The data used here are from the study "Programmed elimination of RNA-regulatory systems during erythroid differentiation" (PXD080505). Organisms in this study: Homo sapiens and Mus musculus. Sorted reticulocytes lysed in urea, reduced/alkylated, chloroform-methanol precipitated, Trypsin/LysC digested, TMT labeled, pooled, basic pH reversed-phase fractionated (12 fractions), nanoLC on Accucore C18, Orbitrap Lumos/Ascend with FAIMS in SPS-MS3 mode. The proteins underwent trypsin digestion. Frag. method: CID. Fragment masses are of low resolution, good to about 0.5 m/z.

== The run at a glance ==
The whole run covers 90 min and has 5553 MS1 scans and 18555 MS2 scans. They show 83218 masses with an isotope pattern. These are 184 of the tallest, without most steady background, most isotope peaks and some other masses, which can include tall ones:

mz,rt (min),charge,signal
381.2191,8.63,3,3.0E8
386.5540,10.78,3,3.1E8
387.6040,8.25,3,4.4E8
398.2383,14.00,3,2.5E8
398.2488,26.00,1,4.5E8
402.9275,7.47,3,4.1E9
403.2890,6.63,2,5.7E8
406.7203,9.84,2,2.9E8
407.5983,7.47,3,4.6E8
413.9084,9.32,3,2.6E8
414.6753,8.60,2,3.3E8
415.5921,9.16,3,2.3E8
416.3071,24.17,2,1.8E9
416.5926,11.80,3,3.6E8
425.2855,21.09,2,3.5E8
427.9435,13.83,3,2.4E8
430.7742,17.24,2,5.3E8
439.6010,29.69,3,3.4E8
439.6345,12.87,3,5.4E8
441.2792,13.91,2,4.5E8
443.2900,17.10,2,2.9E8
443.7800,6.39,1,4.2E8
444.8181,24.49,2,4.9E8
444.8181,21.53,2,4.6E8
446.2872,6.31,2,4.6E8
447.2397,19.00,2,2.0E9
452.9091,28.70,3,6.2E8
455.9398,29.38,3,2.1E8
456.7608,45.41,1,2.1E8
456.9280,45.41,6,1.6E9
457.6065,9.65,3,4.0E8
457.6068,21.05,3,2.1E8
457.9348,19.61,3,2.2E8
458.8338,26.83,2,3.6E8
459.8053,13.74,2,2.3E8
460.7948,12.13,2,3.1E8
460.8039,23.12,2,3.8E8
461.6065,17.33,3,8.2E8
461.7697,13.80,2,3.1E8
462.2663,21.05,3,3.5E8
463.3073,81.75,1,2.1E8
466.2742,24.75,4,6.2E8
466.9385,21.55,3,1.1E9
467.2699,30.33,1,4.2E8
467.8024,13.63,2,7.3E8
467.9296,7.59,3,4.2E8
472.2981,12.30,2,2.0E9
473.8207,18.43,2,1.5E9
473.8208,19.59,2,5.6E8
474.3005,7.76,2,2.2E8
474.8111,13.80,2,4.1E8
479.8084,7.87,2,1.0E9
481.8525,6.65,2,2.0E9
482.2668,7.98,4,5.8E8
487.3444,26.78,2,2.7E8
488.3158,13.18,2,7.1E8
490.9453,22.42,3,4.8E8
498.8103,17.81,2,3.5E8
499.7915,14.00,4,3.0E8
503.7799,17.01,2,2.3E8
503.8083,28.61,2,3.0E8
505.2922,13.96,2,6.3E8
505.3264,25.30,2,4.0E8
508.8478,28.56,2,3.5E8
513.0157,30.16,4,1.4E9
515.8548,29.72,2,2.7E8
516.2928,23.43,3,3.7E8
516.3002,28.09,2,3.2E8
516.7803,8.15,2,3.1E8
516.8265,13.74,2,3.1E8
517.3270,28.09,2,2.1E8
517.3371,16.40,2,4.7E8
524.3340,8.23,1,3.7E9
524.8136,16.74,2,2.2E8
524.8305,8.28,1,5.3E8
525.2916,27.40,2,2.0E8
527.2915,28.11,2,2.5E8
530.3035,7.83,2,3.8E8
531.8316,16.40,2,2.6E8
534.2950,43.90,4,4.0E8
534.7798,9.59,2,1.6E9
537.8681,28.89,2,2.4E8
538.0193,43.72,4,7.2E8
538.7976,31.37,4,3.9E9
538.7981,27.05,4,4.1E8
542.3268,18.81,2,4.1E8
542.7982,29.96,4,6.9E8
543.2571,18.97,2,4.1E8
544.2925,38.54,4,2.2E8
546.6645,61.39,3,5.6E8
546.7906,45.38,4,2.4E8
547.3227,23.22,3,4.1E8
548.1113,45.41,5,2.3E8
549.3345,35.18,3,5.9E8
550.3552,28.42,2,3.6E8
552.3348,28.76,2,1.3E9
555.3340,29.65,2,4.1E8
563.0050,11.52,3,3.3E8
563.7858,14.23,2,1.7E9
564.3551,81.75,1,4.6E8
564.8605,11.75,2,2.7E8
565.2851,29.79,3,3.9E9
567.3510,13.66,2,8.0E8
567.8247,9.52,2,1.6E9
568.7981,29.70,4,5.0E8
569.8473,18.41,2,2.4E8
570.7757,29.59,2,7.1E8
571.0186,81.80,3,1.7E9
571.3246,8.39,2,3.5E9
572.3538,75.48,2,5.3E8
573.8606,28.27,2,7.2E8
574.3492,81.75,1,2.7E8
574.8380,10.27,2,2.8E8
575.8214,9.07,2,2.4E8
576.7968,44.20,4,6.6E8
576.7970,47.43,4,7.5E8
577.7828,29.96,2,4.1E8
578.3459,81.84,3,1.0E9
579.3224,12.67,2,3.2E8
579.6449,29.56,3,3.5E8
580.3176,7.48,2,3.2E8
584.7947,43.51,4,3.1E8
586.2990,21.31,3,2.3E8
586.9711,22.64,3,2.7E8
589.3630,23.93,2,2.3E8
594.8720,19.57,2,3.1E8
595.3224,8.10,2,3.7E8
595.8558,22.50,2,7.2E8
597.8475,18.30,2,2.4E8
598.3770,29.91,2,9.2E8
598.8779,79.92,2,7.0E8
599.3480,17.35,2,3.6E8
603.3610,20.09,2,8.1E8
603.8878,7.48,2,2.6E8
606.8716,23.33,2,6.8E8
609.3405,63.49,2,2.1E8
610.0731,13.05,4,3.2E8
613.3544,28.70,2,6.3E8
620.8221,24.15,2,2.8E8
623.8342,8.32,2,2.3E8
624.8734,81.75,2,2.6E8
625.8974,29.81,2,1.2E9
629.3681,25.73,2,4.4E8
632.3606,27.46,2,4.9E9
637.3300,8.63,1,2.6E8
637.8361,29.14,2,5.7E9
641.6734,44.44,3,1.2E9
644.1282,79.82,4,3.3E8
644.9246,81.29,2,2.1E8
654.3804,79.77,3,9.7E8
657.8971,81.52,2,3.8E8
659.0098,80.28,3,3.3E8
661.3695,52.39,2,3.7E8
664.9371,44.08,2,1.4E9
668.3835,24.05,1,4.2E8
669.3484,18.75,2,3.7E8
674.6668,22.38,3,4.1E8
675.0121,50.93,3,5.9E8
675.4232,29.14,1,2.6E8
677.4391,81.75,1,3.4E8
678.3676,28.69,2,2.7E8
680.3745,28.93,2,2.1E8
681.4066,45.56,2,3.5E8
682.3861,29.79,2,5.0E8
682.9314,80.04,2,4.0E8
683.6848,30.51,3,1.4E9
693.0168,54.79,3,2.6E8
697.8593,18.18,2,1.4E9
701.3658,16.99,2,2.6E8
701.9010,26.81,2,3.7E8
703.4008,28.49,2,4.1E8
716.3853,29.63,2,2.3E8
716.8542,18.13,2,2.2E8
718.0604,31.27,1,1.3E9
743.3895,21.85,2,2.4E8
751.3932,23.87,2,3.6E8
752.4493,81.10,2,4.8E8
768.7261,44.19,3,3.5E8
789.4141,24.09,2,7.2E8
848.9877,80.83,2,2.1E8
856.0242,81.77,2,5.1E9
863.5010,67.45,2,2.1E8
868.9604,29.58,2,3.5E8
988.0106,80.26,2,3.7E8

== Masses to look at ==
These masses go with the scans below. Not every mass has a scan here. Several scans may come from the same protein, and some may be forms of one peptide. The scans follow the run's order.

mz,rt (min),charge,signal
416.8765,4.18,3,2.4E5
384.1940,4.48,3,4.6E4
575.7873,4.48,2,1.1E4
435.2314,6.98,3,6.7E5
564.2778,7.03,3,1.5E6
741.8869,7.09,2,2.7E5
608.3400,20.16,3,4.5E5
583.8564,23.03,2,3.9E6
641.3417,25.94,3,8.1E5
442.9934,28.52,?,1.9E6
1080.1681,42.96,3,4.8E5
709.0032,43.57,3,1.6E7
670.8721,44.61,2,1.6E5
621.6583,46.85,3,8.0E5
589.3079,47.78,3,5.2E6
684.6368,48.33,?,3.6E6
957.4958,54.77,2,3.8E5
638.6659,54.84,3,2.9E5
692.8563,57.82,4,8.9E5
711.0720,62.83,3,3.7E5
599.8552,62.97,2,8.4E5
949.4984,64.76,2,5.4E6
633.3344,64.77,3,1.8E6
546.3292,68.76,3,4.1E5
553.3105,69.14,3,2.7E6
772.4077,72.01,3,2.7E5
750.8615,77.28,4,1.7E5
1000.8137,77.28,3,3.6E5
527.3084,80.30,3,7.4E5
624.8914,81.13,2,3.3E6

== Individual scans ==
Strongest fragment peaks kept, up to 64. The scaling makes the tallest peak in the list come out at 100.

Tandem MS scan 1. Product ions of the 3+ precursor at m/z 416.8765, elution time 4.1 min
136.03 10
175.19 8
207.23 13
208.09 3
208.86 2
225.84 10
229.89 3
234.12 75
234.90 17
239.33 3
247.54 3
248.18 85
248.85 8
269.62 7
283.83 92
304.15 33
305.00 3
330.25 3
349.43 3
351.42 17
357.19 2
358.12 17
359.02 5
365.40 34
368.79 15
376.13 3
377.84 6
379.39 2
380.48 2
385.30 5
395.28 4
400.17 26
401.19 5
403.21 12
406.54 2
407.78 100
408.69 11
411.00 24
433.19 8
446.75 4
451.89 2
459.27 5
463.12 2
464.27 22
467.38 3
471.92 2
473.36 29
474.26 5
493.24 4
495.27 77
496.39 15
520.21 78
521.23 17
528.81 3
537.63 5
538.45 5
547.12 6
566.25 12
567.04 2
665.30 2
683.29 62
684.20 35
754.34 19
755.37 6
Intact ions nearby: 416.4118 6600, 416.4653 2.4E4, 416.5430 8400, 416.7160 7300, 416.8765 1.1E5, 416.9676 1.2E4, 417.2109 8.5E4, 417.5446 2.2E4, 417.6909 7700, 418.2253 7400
Top hit: [+229.1629]-QHAYSEER [99%]
From: Serine/threonine-protein kinase RIO3 (Riok3, Q9DBU3)
Ions assigned:
175.19 y1
304.15 y2
433.19 y3
520.21 y4
683.29 y5
754.34 y6
377.84 y6^2
358.12 b1
495.27 b2
248.18 b2^2
566.25 b3
283.83 b3^2
365.40 b4^2
473.36 b6^2
665.30 y5-H2O
368.79 y6-H2O^2
464.27 b6-H2O^2
330.25 a1
400.17 b5-NH3^2 or b5-H2O^2
411.00 parent-H2O^3
136.03 imm Y
359.02 b1 isotope
496.39 b2 isotope
521.23 y4 isotope
684.20 y5 isotope
755.37 y6 isotope

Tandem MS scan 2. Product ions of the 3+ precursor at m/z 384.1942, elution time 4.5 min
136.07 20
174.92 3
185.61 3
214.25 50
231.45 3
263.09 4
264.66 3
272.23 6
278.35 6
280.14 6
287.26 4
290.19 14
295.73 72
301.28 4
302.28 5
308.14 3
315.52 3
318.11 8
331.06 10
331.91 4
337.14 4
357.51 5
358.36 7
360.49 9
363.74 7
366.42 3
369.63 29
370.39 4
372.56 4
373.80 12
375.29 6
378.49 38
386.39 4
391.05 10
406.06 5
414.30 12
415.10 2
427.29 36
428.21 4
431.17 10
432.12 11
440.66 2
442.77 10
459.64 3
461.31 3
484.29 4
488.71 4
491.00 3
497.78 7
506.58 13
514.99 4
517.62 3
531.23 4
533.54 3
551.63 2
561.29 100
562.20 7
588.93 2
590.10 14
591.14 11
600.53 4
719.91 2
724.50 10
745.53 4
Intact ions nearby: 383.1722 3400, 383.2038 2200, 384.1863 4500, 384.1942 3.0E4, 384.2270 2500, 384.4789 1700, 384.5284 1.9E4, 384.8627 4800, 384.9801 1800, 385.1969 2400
Top hit: [+229.1629]-TTEYHDR [98%]
From: Bifunctional glutamate/proline--tRNA ligase (Eprs1, Q8CGC7)
Ions assigned:
290.19 y2
427.29 y3
214.25 y3^2
590.10 y4
295.73 y4^2
360.49 y5^2
331.06 b1
432.12 b2
561.29 b3
724.50 b4
431.17 b5^2
414.30 b2-H2O
378.49 parent-H2O^3
136.07 imm Y
415.10 b2-H2O isotope
428.21 y3 isotope
562.20 b3 isotope

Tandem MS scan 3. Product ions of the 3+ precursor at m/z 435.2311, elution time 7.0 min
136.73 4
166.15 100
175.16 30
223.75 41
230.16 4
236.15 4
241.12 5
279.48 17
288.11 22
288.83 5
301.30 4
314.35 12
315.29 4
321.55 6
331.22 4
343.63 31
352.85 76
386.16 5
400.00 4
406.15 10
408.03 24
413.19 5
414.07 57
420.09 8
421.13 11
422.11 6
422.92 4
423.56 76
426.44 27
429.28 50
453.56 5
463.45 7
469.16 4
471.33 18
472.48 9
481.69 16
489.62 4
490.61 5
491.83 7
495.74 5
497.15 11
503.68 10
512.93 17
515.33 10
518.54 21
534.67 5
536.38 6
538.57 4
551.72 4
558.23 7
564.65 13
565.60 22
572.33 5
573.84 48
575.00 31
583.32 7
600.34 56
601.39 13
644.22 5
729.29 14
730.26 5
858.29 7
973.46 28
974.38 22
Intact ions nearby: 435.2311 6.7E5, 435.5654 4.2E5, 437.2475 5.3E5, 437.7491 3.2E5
Top hit: [+229.1629]-LQEEEDRR [99%]
From: Ubiquitin carboxyl-terminal hydrolase MINDY-2 (Mindy2, Q6PDI6)
Ions assigned:
175.16 y1
331.22 y2
166.15 y2^2
223.75 y3^2
288.11 y4^2
352.85 y5^2
481.69 y7^2
471.33 b2
600.34 b3
729.29 b4
858.29 b5
973.46 b6
565.60 b7^2
558.23 y4-NH3
343.63 y5-H2O^2
583.32 b3-NH3
572.33 a3
429.28 parent-H2O^3
601.39 b3 isotope
730.26 b4 isotope
974.38 b6 isotope

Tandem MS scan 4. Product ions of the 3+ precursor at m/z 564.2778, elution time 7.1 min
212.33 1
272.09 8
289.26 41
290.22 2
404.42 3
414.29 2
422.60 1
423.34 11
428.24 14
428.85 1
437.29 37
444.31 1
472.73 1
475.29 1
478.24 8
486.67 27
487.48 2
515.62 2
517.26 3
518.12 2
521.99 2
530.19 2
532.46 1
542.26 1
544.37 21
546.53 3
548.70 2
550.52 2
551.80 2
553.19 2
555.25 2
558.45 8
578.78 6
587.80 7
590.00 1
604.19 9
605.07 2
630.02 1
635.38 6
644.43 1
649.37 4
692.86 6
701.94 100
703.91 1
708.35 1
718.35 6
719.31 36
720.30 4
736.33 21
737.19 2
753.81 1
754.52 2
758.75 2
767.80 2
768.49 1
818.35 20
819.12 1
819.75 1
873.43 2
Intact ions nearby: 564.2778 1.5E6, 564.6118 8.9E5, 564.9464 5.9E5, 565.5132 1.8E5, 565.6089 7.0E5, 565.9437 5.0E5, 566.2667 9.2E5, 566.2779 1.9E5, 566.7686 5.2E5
Top hit: [+229.1629]-SASSSSHVDSIDNR [99%]
From: F-box only protein 42 (Fbxo42, Q6PDJ6)
Ions assigned:
517.26 y4
604.19 y5
719.31 y6
818.35 y7
478.24 y8^2
649.37 b5
736.33 b6
873.43 b7
437.29 b7^2
486.67 b8^2
587.80 b10^2
701.94 b12^2
272.09 y2-NH3
718.35 b6-H2O
428.24 b7-H2O^2
578.78 b10-H2O^2
635.38 b11-H2O^2
692.86 b12-H2O^2
289.26 y2 or a1
544.37 b9^2 or b4-H2O
558.45 parent-H2O^3
605.07 y5 isotope
720.30 y6 isotope
737.19 b6 isotope

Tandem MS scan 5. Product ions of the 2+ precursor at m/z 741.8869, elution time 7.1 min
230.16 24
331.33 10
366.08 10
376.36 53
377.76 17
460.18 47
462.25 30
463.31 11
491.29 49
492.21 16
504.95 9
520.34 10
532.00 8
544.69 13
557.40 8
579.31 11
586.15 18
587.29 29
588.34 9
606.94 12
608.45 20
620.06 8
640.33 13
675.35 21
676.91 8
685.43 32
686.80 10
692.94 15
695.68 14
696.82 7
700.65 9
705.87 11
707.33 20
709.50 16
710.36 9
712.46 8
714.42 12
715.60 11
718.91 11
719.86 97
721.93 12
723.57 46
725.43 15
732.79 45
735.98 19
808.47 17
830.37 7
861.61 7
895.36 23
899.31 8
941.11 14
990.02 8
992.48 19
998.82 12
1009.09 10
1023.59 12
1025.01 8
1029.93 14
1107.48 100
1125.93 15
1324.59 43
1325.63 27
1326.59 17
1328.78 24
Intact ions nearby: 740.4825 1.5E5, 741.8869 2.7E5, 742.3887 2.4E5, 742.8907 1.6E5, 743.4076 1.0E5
Top hit: [+229.1629]-TEQSTSEDK[+229.1629] [99%]
From: STE20-like serine/threonine-protein kinase (Slk, O54988)
Ions assigned:
376.36 y1
491.29 y2
707.33 y4
808.47 y5
895.36 y6
1023.59 y7
331.33 b1
460.18 b2
588.34 b3
675.35 b4
992.48 b7
1107.48 b8
732.79 parent-H2O^2
492.21 y2 isotope

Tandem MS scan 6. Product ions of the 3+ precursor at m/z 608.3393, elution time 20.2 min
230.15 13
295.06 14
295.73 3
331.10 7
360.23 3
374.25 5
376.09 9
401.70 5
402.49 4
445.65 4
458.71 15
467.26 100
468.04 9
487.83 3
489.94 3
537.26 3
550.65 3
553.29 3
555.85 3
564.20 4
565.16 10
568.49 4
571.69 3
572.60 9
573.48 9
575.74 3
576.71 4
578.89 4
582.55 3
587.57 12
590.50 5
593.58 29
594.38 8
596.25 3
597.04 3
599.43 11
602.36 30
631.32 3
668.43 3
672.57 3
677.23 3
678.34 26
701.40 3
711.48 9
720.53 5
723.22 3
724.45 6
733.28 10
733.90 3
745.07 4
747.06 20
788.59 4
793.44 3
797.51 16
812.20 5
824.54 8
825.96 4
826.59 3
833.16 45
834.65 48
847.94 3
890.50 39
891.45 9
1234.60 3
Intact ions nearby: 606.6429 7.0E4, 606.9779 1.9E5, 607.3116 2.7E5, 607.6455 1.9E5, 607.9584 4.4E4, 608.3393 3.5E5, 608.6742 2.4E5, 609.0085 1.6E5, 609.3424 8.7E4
Top hit: [+229.1629]-TAYLPDNTEGRK[+229.1629] [98%]
From: E3 ubiquitin-protein ligase DTX3L (Dtx3l, Q3UIR3)
Ions assigned:
376.09 y1
295.06 y3^2
467.26 y6^2
573.48 y8^2
711.48 y10^2
747.06 y11^2
331.10 b1
565.16 b3
678.34 b4
890.50 b6
445.65 b6^2
553.29 b8^2
1234.60 b9
724.45 b11^2
701.40 y4-NH3
374.25 a2
537.26 a3
458.71 y6-NH3^2 or y6-H2O^2
602.36 parent-H2O^3
891.45 b6 isotope

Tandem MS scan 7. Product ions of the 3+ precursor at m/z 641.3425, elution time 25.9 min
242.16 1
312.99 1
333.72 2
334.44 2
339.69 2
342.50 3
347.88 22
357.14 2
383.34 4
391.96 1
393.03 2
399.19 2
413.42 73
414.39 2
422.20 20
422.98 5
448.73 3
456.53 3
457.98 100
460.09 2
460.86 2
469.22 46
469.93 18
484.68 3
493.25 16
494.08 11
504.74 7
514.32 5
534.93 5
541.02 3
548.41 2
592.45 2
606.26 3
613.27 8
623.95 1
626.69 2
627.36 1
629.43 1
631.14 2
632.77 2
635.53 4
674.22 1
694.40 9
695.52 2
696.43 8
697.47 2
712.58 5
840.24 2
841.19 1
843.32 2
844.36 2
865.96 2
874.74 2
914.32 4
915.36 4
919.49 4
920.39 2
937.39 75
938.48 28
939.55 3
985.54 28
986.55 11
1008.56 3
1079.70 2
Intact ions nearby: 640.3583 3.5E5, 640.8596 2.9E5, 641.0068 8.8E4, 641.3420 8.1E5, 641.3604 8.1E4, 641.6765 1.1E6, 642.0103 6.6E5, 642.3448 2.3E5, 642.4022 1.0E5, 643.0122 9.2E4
Top hit: [+229.1629]-AVNPTMAAPGSPSLSHR [99%]
From: Tensin-1 (Tns1, E9Q0S6)
Ions assigned:
696.43 y6
937.39 y9
469.22 y9^2
1008.56 y10
504.74 y10^2
514.32 b3
712.58 b5
843.32 b6
422.20 b6^2
914.32 b7
457.98 b7^2
985.54 b8
493.25 b8^2
874.74 b16^2
919.49 y9-H2O
694.40 b5-H2O
635.53 parent-H2O^3
695.52 b5-H2O isotope
697.47 y6 isotope
920.39 y9-H2O isotope
938.48 y9 isotope
986.55 b8 isotope

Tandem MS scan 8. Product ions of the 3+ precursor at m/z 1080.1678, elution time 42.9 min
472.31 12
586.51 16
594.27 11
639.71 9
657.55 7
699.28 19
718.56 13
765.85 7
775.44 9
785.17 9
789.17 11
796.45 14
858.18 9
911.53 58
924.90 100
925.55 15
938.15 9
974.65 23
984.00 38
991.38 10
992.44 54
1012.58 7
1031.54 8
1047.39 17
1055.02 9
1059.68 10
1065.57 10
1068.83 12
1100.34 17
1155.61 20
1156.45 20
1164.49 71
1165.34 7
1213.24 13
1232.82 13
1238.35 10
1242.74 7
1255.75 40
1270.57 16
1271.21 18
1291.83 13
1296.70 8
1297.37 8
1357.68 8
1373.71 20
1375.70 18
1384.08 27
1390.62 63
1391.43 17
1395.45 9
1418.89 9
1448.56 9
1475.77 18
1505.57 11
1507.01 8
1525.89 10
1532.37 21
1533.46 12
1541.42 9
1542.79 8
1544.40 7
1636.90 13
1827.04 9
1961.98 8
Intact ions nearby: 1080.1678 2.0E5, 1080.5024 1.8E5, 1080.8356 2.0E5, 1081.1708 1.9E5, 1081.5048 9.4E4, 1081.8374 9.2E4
Top hit: [+229.1629]-LENLPDTQDQQTVDVNSVSEENENNR and a sodium ion in place of a proton (+21.982 Da), position not fixed by the fragments [90%]
From: STE20-like serine/threonine-protein kinase (Slk, O54988)
Ions assigned:
775.44 y6
991.38 y8
1390.62 y12
1505.57 y13
1961.98 y17
1164.49 y20^2
1270.57 y22^2
1384.08 y24^2
1448.56 y25^2
472.31 b2
586.51 b3
699.28 b4
796.45 b5
911.53 b6
1012.58 b7
924.90 b14^2
974.65 b15^2
1031.54 b16^2
1232.82 b20^2
1297.37 b21^2
1418.89 b23^2
1475.77 b24^2
1155.61 y20-H2O^2
1213.24 y21-H2O^2
1391.43 y12 isotope

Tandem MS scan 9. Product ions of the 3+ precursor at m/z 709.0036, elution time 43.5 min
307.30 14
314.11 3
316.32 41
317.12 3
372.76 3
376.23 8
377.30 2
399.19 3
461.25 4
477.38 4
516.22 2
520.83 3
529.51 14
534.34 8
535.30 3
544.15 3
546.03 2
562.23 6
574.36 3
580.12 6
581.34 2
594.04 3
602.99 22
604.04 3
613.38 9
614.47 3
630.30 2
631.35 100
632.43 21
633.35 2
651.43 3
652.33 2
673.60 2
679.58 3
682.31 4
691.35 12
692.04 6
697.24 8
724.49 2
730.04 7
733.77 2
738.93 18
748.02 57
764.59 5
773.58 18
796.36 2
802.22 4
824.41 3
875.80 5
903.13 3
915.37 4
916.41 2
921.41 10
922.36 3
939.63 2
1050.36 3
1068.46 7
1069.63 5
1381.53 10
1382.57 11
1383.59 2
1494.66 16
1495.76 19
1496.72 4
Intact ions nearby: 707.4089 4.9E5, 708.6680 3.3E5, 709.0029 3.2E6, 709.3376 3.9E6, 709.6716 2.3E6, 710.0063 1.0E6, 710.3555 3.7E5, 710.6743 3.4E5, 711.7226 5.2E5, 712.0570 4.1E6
Top hit: SC[+57.0215]GSSTPDEFPTDIPGTK[+229.1629] [99%]
From: Eukaryotic translation initiation factor 2 subunit 3, X-linked (Eif2s3x, Q9Z0N1) (or a close relative)
Ions assigned:
376.23 y1
477.38 y2
534.34 y3
631.35 y4
316.32 y4^2
372.76 y5^2
529.51 y8^2
602.99 y9^2
773.58 y12^2
580.12 b6
921.41 b9
1068.46 b10
1381.53 b13
691.35 b13^2
1494.66 b14
748.02 b14^2
796.36 b15^2
613.38 y4-H2O
562.23 b6-H2O
1050.36 b10-H2O
574.36 b11-H2O^2
682.31 b13-H2O^2
738.93 b14-H2O^2
377.30 y1 isotope
535.30 y3 isotope
632.43 y4 isotope
922.36 b9 isotope
1069.63 b10 isotope

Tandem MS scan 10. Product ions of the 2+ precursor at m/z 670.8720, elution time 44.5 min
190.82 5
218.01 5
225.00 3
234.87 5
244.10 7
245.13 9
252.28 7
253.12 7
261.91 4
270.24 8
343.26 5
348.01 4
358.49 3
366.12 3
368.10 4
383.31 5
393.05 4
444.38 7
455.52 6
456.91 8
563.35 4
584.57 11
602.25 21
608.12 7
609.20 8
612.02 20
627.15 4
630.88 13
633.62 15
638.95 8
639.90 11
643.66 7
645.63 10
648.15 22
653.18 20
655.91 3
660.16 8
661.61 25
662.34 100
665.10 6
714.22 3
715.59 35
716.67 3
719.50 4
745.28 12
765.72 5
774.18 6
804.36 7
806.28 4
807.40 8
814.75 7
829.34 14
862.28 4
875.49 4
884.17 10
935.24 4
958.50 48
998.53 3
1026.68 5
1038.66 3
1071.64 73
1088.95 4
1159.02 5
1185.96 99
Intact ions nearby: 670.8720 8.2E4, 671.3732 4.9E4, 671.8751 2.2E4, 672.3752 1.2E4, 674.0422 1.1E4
Top hit: [+229.1629]-LTSAINELNH [99%]
From: Bifunctional glutamate/proline--tRNA ligase (Eprs1, Q8CGC7)
Ions assigned:
270.24 y2
383.31 y3
998.53 y9
343.26 b1
444.38 b2
602.25 b4
715.59 b5
829.34 b6
958.50 b7
1071.64 b8
1185.96 b9
366.12 y3-NH3
609.20 y5-NH3
584.57 b4-H2O
662.34 parent-H2O^2
716.67 b5 isotope

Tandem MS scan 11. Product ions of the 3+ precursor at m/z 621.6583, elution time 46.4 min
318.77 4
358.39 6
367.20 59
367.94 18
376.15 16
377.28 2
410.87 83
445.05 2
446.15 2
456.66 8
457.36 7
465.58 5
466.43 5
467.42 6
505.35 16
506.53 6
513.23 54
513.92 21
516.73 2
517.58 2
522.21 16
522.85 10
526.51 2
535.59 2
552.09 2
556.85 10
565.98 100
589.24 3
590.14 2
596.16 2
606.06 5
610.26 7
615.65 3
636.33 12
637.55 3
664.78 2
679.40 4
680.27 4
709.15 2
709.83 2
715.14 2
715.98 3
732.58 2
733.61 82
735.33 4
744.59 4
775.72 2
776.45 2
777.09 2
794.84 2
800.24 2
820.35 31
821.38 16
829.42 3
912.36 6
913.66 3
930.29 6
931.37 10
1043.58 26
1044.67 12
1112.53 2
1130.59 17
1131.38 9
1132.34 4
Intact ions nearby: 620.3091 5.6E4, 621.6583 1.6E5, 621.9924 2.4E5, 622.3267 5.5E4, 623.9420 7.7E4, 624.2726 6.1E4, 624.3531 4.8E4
Top hit: [+229.1629]-SAYDYTISPMEK[+229.1629] [99%]
From: Deoxyuridine 5'-triphosphate nucleotidohydrolase (Dut, Q9CQ43)
Ions assigned:
376.15 y1
505.35 y2
636.33 y3
318.77 y3^2
733.61 y4
367.20 y4^2
820.35 y5
410.87 y5^2
467.42 y6^2
829.42 b5
930.29 b6
1043.58 b7
522.21 b7^2
1130.59 b8
565.98 b8^2
744.59 b11^2
456.66 b6-H2O^2
513.23 b7-H2O^2
556.85 b8-H2O^2
735.33 b11-H2O^2
377.28 y1 isotope
506.53 y2 isotope
821.38 y5 isotope
1044.67 b7 isotope

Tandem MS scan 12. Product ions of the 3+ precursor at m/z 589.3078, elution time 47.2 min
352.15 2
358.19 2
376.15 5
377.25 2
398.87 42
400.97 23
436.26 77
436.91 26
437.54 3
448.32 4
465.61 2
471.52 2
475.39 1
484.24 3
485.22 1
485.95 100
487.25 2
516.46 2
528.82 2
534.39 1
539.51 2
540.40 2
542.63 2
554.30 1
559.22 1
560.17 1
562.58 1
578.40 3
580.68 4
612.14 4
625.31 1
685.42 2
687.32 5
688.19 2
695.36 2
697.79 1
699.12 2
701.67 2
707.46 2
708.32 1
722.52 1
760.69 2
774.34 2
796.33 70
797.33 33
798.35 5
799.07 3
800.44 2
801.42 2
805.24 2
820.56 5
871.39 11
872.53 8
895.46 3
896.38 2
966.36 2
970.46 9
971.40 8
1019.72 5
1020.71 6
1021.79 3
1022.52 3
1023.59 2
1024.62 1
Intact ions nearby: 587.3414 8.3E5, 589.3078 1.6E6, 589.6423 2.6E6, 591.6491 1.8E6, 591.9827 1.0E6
Top hit: [+229.1629]-TDIQIAVPSGC[+57.0215]YGR [99%]
From: Deoxyuridine 5'-triphosphate nucleotidohydrolase (Dut, Q9CQ43)
Ions assigned:
612.14 y5
398.87 y7^2
895.46 y8
448.32 y8^2
540.40 y10^2
687.32 b4
400.97 b5^2
871.39 b6
436.26 b6^2
970.46 b7
485.95 b7^2
796.33 b13^2 or y7
688.19 b4 isotope
896.38 y8 isotope

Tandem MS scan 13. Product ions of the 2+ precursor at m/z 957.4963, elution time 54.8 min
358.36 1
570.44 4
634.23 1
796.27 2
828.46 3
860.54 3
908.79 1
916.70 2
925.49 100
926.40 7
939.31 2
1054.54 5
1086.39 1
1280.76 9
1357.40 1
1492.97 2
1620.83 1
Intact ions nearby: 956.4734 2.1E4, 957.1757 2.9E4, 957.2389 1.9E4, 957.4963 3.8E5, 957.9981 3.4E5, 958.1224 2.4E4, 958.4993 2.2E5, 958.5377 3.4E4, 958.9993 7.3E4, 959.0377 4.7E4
Top hit: [+229.1629]-GAM[+15.9949]EPEPEVLLQEAR [90%]
From: Cytokine receptor-like factor 3 (Crlf3, Q9Z2L7)
Ions assigned:
828.46 y7
1054.54 y9
1280.76 y11
634.23 b4
860.54 b6
1086.39 b8

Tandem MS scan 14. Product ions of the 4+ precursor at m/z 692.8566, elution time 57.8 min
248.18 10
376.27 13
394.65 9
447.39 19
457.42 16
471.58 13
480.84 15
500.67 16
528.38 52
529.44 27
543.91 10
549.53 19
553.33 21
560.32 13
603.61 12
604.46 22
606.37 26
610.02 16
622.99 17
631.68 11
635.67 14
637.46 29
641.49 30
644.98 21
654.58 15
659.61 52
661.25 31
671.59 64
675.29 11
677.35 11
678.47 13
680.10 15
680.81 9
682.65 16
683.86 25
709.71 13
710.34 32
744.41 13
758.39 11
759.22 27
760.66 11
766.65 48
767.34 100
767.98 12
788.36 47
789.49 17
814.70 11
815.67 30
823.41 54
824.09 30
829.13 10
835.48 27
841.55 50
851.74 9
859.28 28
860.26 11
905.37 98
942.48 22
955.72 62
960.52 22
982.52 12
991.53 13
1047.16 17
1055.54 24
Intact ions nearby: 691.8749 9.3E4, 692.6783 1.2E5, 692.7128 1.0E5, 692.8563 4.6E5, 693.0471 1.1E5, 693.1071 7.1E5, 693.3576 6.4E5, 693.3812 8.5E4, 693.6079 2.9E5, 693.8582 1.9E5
Top hit: unassigned

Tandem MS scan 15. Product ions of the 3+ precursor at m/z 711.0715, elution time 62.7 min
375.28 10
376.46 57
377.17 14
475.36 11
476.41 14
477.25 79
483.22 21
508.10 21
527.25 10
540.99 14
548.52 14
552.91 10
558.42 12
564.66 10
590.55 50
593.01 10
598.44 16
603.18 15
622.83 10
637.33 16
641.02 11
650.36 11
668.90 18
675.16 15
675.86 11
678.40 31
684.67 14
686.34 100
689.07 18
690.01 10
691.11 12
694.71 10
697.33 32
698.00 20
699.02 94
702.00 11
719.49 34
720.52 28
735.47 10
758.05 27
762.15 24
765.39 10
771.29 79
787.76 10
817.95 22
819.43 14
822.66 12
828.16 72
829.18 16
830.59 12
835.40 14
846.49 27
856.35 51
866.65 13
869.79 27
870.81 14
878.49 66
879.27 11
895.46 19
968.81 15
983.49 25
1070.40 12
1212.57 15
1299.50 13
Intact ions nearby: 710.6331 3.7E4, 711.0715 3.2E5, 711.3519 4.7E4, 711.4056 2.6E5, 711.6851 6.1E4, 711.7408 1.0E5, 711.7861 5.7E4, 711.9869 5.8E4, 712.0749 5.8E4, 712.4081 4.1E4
Top hit: [+229.1629]-GGLTQPSINDSLEITK[+229.1629] [99%]
From: Cell division cycle protein 27 homolog (Cdc27, A2A6Q5)
Ions assigned:
376.46 y1
477.25 y2
590.55 y3
719.49 y4
675.16 y10^2
787.76 y12^2
558.42 b4
686.34 b5
983.49 b8
1212.57 b10
1299.50 b11
650.36 b11^2
771.29 b13^2
828.16 b14^2
878.49 b15^2
765.39 b6-H2O
698.00 b12-H2O^2

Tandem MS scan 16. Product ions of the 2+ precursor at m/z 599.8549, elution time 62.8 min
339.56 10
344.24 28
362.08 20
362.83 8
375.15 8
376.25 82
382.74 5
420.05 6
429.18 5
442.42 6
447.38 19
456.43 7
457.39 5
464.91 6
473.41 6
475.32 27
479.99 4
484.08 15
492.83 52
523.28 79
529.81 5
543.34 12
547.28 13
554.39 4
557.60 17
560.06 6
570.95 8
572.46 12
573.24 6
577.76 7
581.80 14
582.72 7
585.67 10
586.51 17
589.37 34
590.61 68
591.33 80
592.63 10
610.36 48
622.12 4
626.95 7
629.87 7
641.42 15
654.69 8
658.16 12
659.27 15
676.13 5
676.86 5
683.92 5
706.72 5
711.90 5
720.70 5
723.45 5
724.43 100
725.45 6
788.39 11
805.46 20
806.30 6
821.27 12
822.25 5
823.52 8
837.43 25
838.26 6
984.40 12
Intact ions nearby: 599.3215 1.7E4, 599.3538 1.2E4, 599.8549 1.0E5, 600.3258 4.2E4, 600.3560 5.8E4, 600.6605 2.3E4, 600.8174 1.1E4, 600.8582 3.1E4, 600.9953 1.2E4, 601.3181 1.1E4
Top hit: LTFLNSFK[+229.1629] [99%]
From: V-type proton ATPase 116 kDa subunit a 1 (Atp6v0a1, Q9Z1G4) (or a close relative)
Ions assigned:
376.25 y1
523.28 y2
610.36 y3
724.43 y4
362.83 y4^2
837.43 y5
492.83 y6^2
543.34 y7^2
362.08 b3
475.32 b4
589.37 b5
823.52 b7
344.24 b3-H2O
659.27 b6-NH3
805.46 b7-H2O
590.61 parent-H2O^2
725.45 y4 isotope
838.26 y5 isotope

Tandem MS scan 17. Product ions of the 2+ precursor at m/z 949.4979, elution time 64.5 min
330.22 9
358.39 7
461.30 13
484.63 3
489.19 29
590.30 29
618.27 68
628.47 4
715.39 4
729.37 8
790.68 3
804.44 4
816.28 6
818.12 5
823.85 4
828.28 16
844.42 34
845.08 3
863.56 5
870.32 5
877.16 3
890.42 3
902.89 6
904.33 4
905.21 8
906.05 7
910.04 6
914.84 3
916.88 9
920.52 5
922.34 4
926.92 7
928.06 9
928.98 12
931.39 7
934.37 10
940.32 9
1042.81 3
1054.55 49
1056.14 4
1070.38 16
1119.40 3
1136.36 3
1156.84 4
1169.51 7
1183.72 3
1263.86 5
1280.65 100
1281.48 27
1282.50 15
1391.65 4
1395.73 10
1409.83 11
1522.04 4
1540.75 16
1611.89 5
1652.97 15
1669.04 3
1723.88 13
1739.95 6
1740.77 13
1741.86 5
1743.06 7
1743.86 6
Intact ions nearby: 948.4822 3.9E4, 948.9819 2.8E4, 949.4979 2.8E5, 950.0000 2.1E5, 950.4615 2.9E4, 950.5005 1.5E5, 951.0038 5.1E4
Against scan 13, this peptide measures about 16.00 Da lighter. Shared peaks include scan 13's y7, y9 and y11. Moved by the same mass: scan 13's b4 to 618.27, b6 to 844.42, b8 to 1070.38.
Top hit: [+229.1629]-GAMEPEPEVLLQEAR [99%]
From: Cytokine receptor-like factor 3 (Crlf3, Q9Z2L7)
Ions assigned:
729.37 y6
828.28 y7
1054.55 y9
1183.72 y10
1280.65 y11
1409.83 y12
1540.75 y13
1611.89 y14
489.19 b3
618.27 b4
715.39 b5
844.42 b6
1070.38 b8
1169.51 b9
1395.73 b11
1652.97 b13
1723.88 b14
1391.65 y12-H2O
330.22 a2
461.30 a3
590.30 a4
940.32 parent-H2O^2
1281.48 y11 isotope

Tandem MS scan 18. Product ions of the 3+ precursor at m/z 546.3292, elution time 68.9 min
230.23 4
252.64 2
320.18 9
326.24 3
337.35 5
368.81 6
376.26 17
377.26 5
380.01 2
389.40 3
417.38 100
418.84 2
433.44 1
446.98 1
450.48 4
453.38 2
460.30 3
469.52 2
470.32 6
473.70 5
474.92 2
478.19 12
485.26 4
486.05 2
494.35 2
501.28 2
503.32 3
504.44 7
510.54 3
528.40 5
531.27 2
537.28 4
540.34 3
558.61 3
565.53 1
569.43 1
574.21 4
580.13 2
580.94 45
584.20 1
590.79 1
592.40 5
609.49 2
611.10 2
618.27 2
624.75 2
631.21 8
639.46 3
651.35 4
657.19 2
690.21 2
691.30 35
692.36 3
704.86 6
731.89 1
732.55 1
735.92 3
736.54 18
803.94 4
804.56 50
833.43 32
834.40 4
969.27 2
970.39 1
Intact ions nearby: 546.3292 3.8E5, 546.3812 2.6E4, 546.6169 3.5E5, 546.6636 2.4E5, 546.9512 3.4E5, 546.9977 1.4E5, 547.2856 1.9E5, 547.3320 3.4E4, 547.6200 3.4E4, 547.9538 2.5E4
Top hit: [+229.1629]-QFSVLPPHILTR [99%]
From: Activating signal cointegrator 1 complex subunit 3 (Ascc3, E9PZJ8)
Ions assigned:
389.40 y3
639.46 y5
320.18 y5^2
736.54 y6
368.81 y6^2
833.43 y7
417.38 y7^2
592.40 b3
691.30 b4
804.56 b5
692.36 b4 isotope
834.40 y7 isotope

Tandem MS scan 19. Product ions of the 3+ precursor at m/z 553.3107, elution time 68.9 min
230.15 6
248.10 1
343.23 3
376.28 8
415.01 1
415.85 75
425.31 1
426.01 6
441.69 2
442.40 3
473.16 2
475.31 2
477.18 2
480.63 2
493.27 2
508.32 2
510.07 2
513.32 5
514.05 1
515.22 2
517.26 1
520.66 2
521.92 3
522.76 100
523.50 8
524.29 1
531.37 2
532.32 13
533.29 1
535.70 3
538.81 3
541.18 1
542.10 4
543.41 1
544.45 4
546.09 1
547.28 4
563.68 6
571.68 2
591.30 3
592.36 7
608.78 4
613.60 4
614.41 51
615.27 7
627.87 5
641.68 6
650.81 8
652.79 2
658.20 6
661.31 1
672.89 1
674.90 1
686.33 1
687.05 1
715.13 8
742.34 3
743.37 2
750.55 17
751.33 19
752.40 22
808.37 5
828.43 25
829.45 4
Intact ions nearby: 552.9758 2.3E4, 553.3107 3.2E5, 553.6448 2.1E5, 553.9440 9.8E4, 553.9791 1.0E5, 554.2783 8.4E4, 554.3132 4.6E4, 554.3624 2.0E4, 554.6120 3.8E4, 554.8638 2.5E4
Top hit: [+229.1629]-LVGDVDFEGVK[+229.1629] and a sodium ion in place of a proton (+21.982 Da), position not fixed by the fragments [90%]
From: Bifunctional methylenetetrahydrofolate dehydrogenase/cyclohydrolase, mitochondrial (Mthfd2, P18155)
Ions assigned:
376.28 y1
475.31 y2
532.32 y3
415.85 y5^2
473.16 y6^2
522.76 y7^2
608.78 y9^2
343.23 b1
442.40 b2
614.41 b4
828.43 b6
592.36 b9^2
533.29 y3 isotope
615.27 b4 isotope
829.45 b6 isotope

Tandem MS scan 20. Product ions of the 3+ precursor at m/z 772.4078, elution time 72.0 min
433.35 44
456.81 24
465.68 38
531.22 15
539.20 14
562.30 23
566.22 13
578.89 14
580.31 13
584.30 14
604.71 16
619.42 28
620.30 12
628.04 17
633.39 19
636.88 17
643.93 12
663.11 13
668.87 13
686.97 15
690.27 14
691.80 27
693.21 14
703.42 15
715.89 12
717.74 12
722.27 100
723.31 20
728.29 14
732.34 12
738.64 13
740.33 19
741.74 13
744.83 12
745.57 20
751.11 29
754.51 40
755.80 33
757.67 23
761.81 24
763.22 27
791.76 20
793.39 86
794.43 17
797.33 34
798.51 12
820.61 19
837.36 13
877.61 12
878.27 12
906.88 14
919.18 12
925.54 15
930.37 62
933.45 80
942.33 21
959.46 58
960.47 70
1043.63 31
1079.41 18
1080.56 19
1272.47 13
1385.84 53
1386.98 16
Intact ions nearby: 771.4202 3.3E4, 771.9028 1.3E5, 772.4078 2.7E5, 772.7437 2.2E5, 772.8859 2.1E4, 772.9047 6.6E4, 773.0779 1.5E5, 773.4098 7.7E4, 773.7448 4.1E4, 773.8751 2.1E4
Top hit: [+229.1629]-TSIEC[+57.0215]LPELIHAC[+57.0215]EGK[+229.1629] [99%]
From: Activating signal cointegrator 1 complex subunit 3 (Ascc3, E9PZJ8)
Ions assigned:
433.35 y2
562.30 y3
722.27 y4
793.39 y5
930.37 y6
465.68 y6^2
1043.63 y7
578.89 y8^2
691.80 y10^2
531.22 b3
933.45 b6
580.31 b8^2
1272.47 b9
636.88 b9^2
1385.84 b10
693.21 b10^2
761.81 b11^2
797.33 b12^2
877.61 b13^2
942.33 b14^2
723.31 y4 isotope
794.43 y5 isotope
1386.98 b10 isotope

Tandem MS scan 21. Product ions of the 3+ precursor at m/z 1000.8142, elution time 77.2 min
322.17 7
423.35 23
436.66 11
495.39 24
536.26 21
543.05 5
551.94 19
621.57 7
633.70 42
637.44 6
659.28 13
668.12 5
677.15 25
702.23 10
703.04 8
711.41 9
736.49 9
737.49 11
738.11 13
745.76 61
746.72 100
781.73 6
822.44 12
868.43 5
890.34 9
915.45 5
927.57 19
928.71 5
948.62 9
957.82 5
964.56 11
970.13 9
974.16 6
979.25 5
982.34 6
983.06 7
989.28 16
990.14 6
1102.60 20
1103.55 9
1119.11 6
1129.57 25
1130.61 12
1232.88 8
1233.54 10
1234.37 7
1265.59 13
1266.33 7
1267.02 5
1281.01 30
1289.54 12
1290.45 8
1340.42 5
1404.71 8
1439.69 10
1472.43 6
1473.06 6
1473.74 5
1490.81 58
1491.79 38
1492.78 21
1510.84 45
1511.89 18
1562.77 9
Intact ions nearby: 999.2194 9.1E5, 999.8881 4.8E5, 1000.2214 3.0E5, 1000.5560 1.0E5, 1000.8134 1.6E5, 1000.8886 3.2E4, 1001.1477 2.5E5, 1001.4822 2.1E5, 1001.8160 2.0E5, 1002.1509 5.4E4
Top hit: [+229.1629]-NDAESSGVLYSSAPTYFC[+57.0215]GQTLTFR [99%]
From: Cytokine receptor-like factor 3 (Crlf3, Q9Z2L7)
Ions assigned:
322.17 y2
423.35 y3
536.26 y4
637.44 y5
822.44 y7
982.34 y8
1129.57 y9
1490.81 y12
745.76 y12^2
781.73 y13^2
868.43 y15^2
659.28 b4
890.34 b7
989.28 b8
495.39 b8^2
1102.60 b9
551.94 b9^2
1265.59 b10
633.70 b10^2
677.15 b11^2
1439.69 b12
1510.84 b13
1233.54 b21^2
1289.54 b22^2
1340.42 b23^2
964.56 y8-H2O
1473.74 y12-NH3
711.41 b12-H2O^2
927.57 b16-H2O^2
1281.01 b22-H2O^2
1404.71 b24-H2O^2
746.72 b13-H2O^2 or b5
990.14 b8 isotope
1103.55 b9 isotope
1130.61 y9 isotope
1491.79 y12 isotope
1511.89 b13 isotope

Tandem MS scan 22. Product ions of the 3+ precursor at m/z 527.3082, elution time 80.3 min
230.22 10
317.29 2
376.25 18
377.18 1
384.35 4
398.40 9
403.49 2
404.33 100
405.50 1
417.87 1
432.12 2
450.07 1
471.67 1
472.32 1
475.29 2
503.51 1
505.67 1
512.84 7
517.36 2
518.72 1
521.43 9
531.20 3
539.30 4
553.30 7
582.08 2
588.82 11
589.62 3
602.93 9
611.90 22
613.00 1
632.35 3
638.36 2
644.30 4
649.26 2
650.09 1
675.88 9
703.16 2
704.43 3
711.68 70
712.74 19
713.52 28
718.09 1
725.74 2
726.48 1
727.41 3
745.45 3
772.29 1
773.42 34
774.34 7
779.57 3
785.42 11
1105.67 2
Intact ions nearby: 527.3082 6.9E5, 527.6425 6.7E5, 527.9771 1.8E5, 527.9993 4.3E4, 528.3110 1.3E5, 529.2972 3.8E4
Top hit: [+229.1629]-STLLEFYVK[+229.1629] with a sodium ion in place of a proton (+21.982 Da) (unlocalised) [40%] / other [60%]
From: Stalled ribosome sensor GCN1 (Gcn1, E9PVA8), if the peptide is right
Ions assigned:
376.25 y1
785.42 y4
632.35 y8^2
531.20 b3
644.30 b4
398.40 b5^2
1105.67 b7
553.30 b7^2
602.93 b8^2
384.35 y4-H2O^2
521.43 parent-H2O^3
377.18 y1 isotope

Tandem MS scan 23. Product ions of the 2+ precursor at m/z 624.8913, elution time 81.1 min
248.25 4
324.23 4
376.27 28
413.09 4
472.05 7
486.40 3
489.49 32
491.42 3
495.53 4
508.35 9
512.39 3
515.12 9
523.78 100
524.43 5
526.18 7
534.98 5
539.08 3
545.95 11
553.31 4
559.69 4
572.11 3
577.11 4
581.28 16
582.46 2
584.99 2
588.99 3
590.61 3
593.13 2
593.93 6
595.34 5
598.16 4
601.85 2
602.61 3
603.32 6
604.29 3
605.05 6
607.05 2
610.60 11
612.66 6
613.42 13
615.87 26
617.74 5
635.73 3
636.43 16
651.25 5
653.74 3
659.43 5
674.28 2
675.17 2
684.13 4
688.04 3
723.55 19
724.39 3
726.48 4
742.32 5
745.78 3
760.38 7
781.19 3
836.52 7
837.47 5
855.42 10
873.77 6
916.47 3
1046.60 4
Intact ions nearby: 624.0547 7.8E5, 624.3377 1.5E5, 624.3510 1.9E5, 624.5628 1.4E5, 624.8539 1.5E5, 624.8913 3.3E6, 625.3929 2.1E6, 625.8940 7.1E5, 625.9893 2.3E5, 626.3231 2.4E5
Top hit: TTPLLSFLK[+229.1629] [99%]
From: UPF3 regulator of nonsense transcripts homolog B (yeast) (Upf3b, Q3ULL6)
Ions assigned:
376.27 y1
489.49 y2
636.43 y3
723.55 y4
836.52 y5
1046.60 y7
523.78 y7^2
526.18 b5
613.42 b6
760.38 b7
515.12 y7-H2O^2
508.35 b5-H2O
595.34 b6-H2O
742.32 b7-H2O
855.42 b8-H2O
615.87 parent-H2O^2
724.39 y4 isotope

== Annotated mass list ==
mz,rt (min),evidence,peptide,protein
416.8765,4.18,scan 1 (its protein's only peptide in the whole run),[+229.1629]-QHAYSEER,Riok3 (rests on one peptide)
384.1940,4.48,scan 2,[+229.1629]-TTEYHDR,Eprs1
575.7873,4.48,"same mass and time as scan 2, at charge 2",[+229.1629]-TTEYHDR,Eprs1
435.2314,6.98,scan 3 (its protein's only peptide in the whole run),[+229.1629]-LQEEEDRR,Mindy2 (rests on one peptide)
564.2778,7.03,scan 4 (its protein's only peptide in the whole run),[+229.1629]-SASSSSHVDSIDNR,Fbxo42 (rests on one peptide)
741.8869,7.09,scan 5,[+229.1629]-TEQSTSEDK[+229.1629],Slk
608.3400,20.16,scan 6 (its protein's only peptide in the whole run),[+229.1629]-TAYLPDNTEGRK[+229.1629],Dtx3l (rests on one peptide)
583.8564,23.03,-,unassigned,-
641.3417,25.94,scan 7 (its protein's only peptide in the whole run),[+229.1629]-AVNPTMAAPGSPSLSHR,Tns1 (rests on one peptide)
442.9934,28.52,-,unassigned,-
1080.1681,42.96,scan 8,"[+229.1629]-LENLPDTQDQQTVDVNSVSEENENNR plus a sodium ion in place of a proton (+21.982 Da), site not determined",Slk
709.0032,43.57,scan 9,SC[+57.0215]GSSTPDEFPTDIPGTK[+229.1629],Eif2s3x (or a close relative)
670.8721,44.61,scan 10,[+229.1629]-LTSAINELNH,Eprs1
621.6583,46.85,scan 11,[+229.1629]-SAYDYTISPMEK[+229.1629],Dut
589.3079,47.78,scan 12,[+229.1629]-TDIQIAVPSGC[+57.0215]YGR,Dut
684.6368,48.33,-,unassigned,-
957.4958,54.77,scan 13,[+229.1629]-GAM[+15.9949]EPEPEVLLQEAR,Crlf3
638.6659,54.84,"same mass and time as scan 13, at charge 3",[+229.1629]-GAM[+15.9949]EPEPEVLLQEAR,Crlf3
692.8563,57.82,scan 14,unassigned,-
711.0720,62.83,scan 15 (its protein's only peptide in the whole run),[+229.1629]-GGLTQPSINDSLEITK[+229.1629],Cdc27 (rests on one peptide)
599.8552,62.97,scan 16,LTFLNSFK[+229.1629],Atp6v0a1 (or a close relative)
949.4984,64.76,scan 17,[+229.1629]-GAMEPEPEVLLQEAR,Crlf3
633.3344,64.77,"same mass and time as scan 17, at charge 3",[+229.1629]-GAMEPEPEVLLQEAR,Crlf3
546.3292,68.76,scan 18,[+229.1629]-QFSVLPPHILTR,Ascc3
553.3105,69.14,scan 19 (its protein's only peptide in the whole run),"[+229.1629]-LVGDVDFEGVK[+229.1629], carrying a sodium ion in place of a proton (+21.982 Da) at an undetermined site",Mthfd2 (rests on one peptide)
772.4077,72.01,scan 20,[+229.1629]-TSIEC[+57.0215]LPELIHAC[+57.0215]EGK[+229.1629],Ascc3
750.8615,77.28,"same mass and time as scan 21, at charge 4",[+229.1629]-NDAESSGVLYSSAPTYFC[+57.0215]GQTLTFR,Crlf3
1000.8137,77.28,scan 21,[+229.1629]-NDAESSGVLYSSAPTYFC[+57.0215]GQTLTFR,Crlf3
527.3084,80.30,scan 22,[+229.1629]-STLLEFYVK[+229.1629] with a sodium ion in place of a proton (+21.982 Da) (unlocalised) (only a guess),"Gcn1, if the peptide is right"
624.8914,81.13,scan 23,TTPLLSFLK[+229.1629],Upf3b

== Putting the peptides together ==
- Scans 2 and 10: 2 peptides of Bifunctional glutamate/proline--tRNA ligase (Eprs1, Q8CGC7). These scans cover residues 95-104 and 396-402 of its 1512 residues.
- Scans 5 and 8: 2 peptides of STE20-like serine/threonine-protein kinase (Slk, O54988). These scans cover residues 367-375 and 428-453 of its 1233 residues.
- Scans 11 and 12: 2 peptides of Deoxyuridine 5'-triphosphate nucleotidohydrolase (Dut, Q9CQ43). These scans cover residues 50-61 and 66-79 of its 162 residues.
- Scans 13, 17 and 21: 2 peptides of Cytokine receptor-like factor 3 (Crlf3, Q9Z2L7). These scans cover residues 3-17 and 296-320 of its 442 residues.
- Scans 18 and 20: 2 peptides of Activating signal cointegrator 1 complex subunit 3 (Ascc3, E9PZJ8). These scans cover residues 1130-1141 and 1992-2007 of its 2198 residues.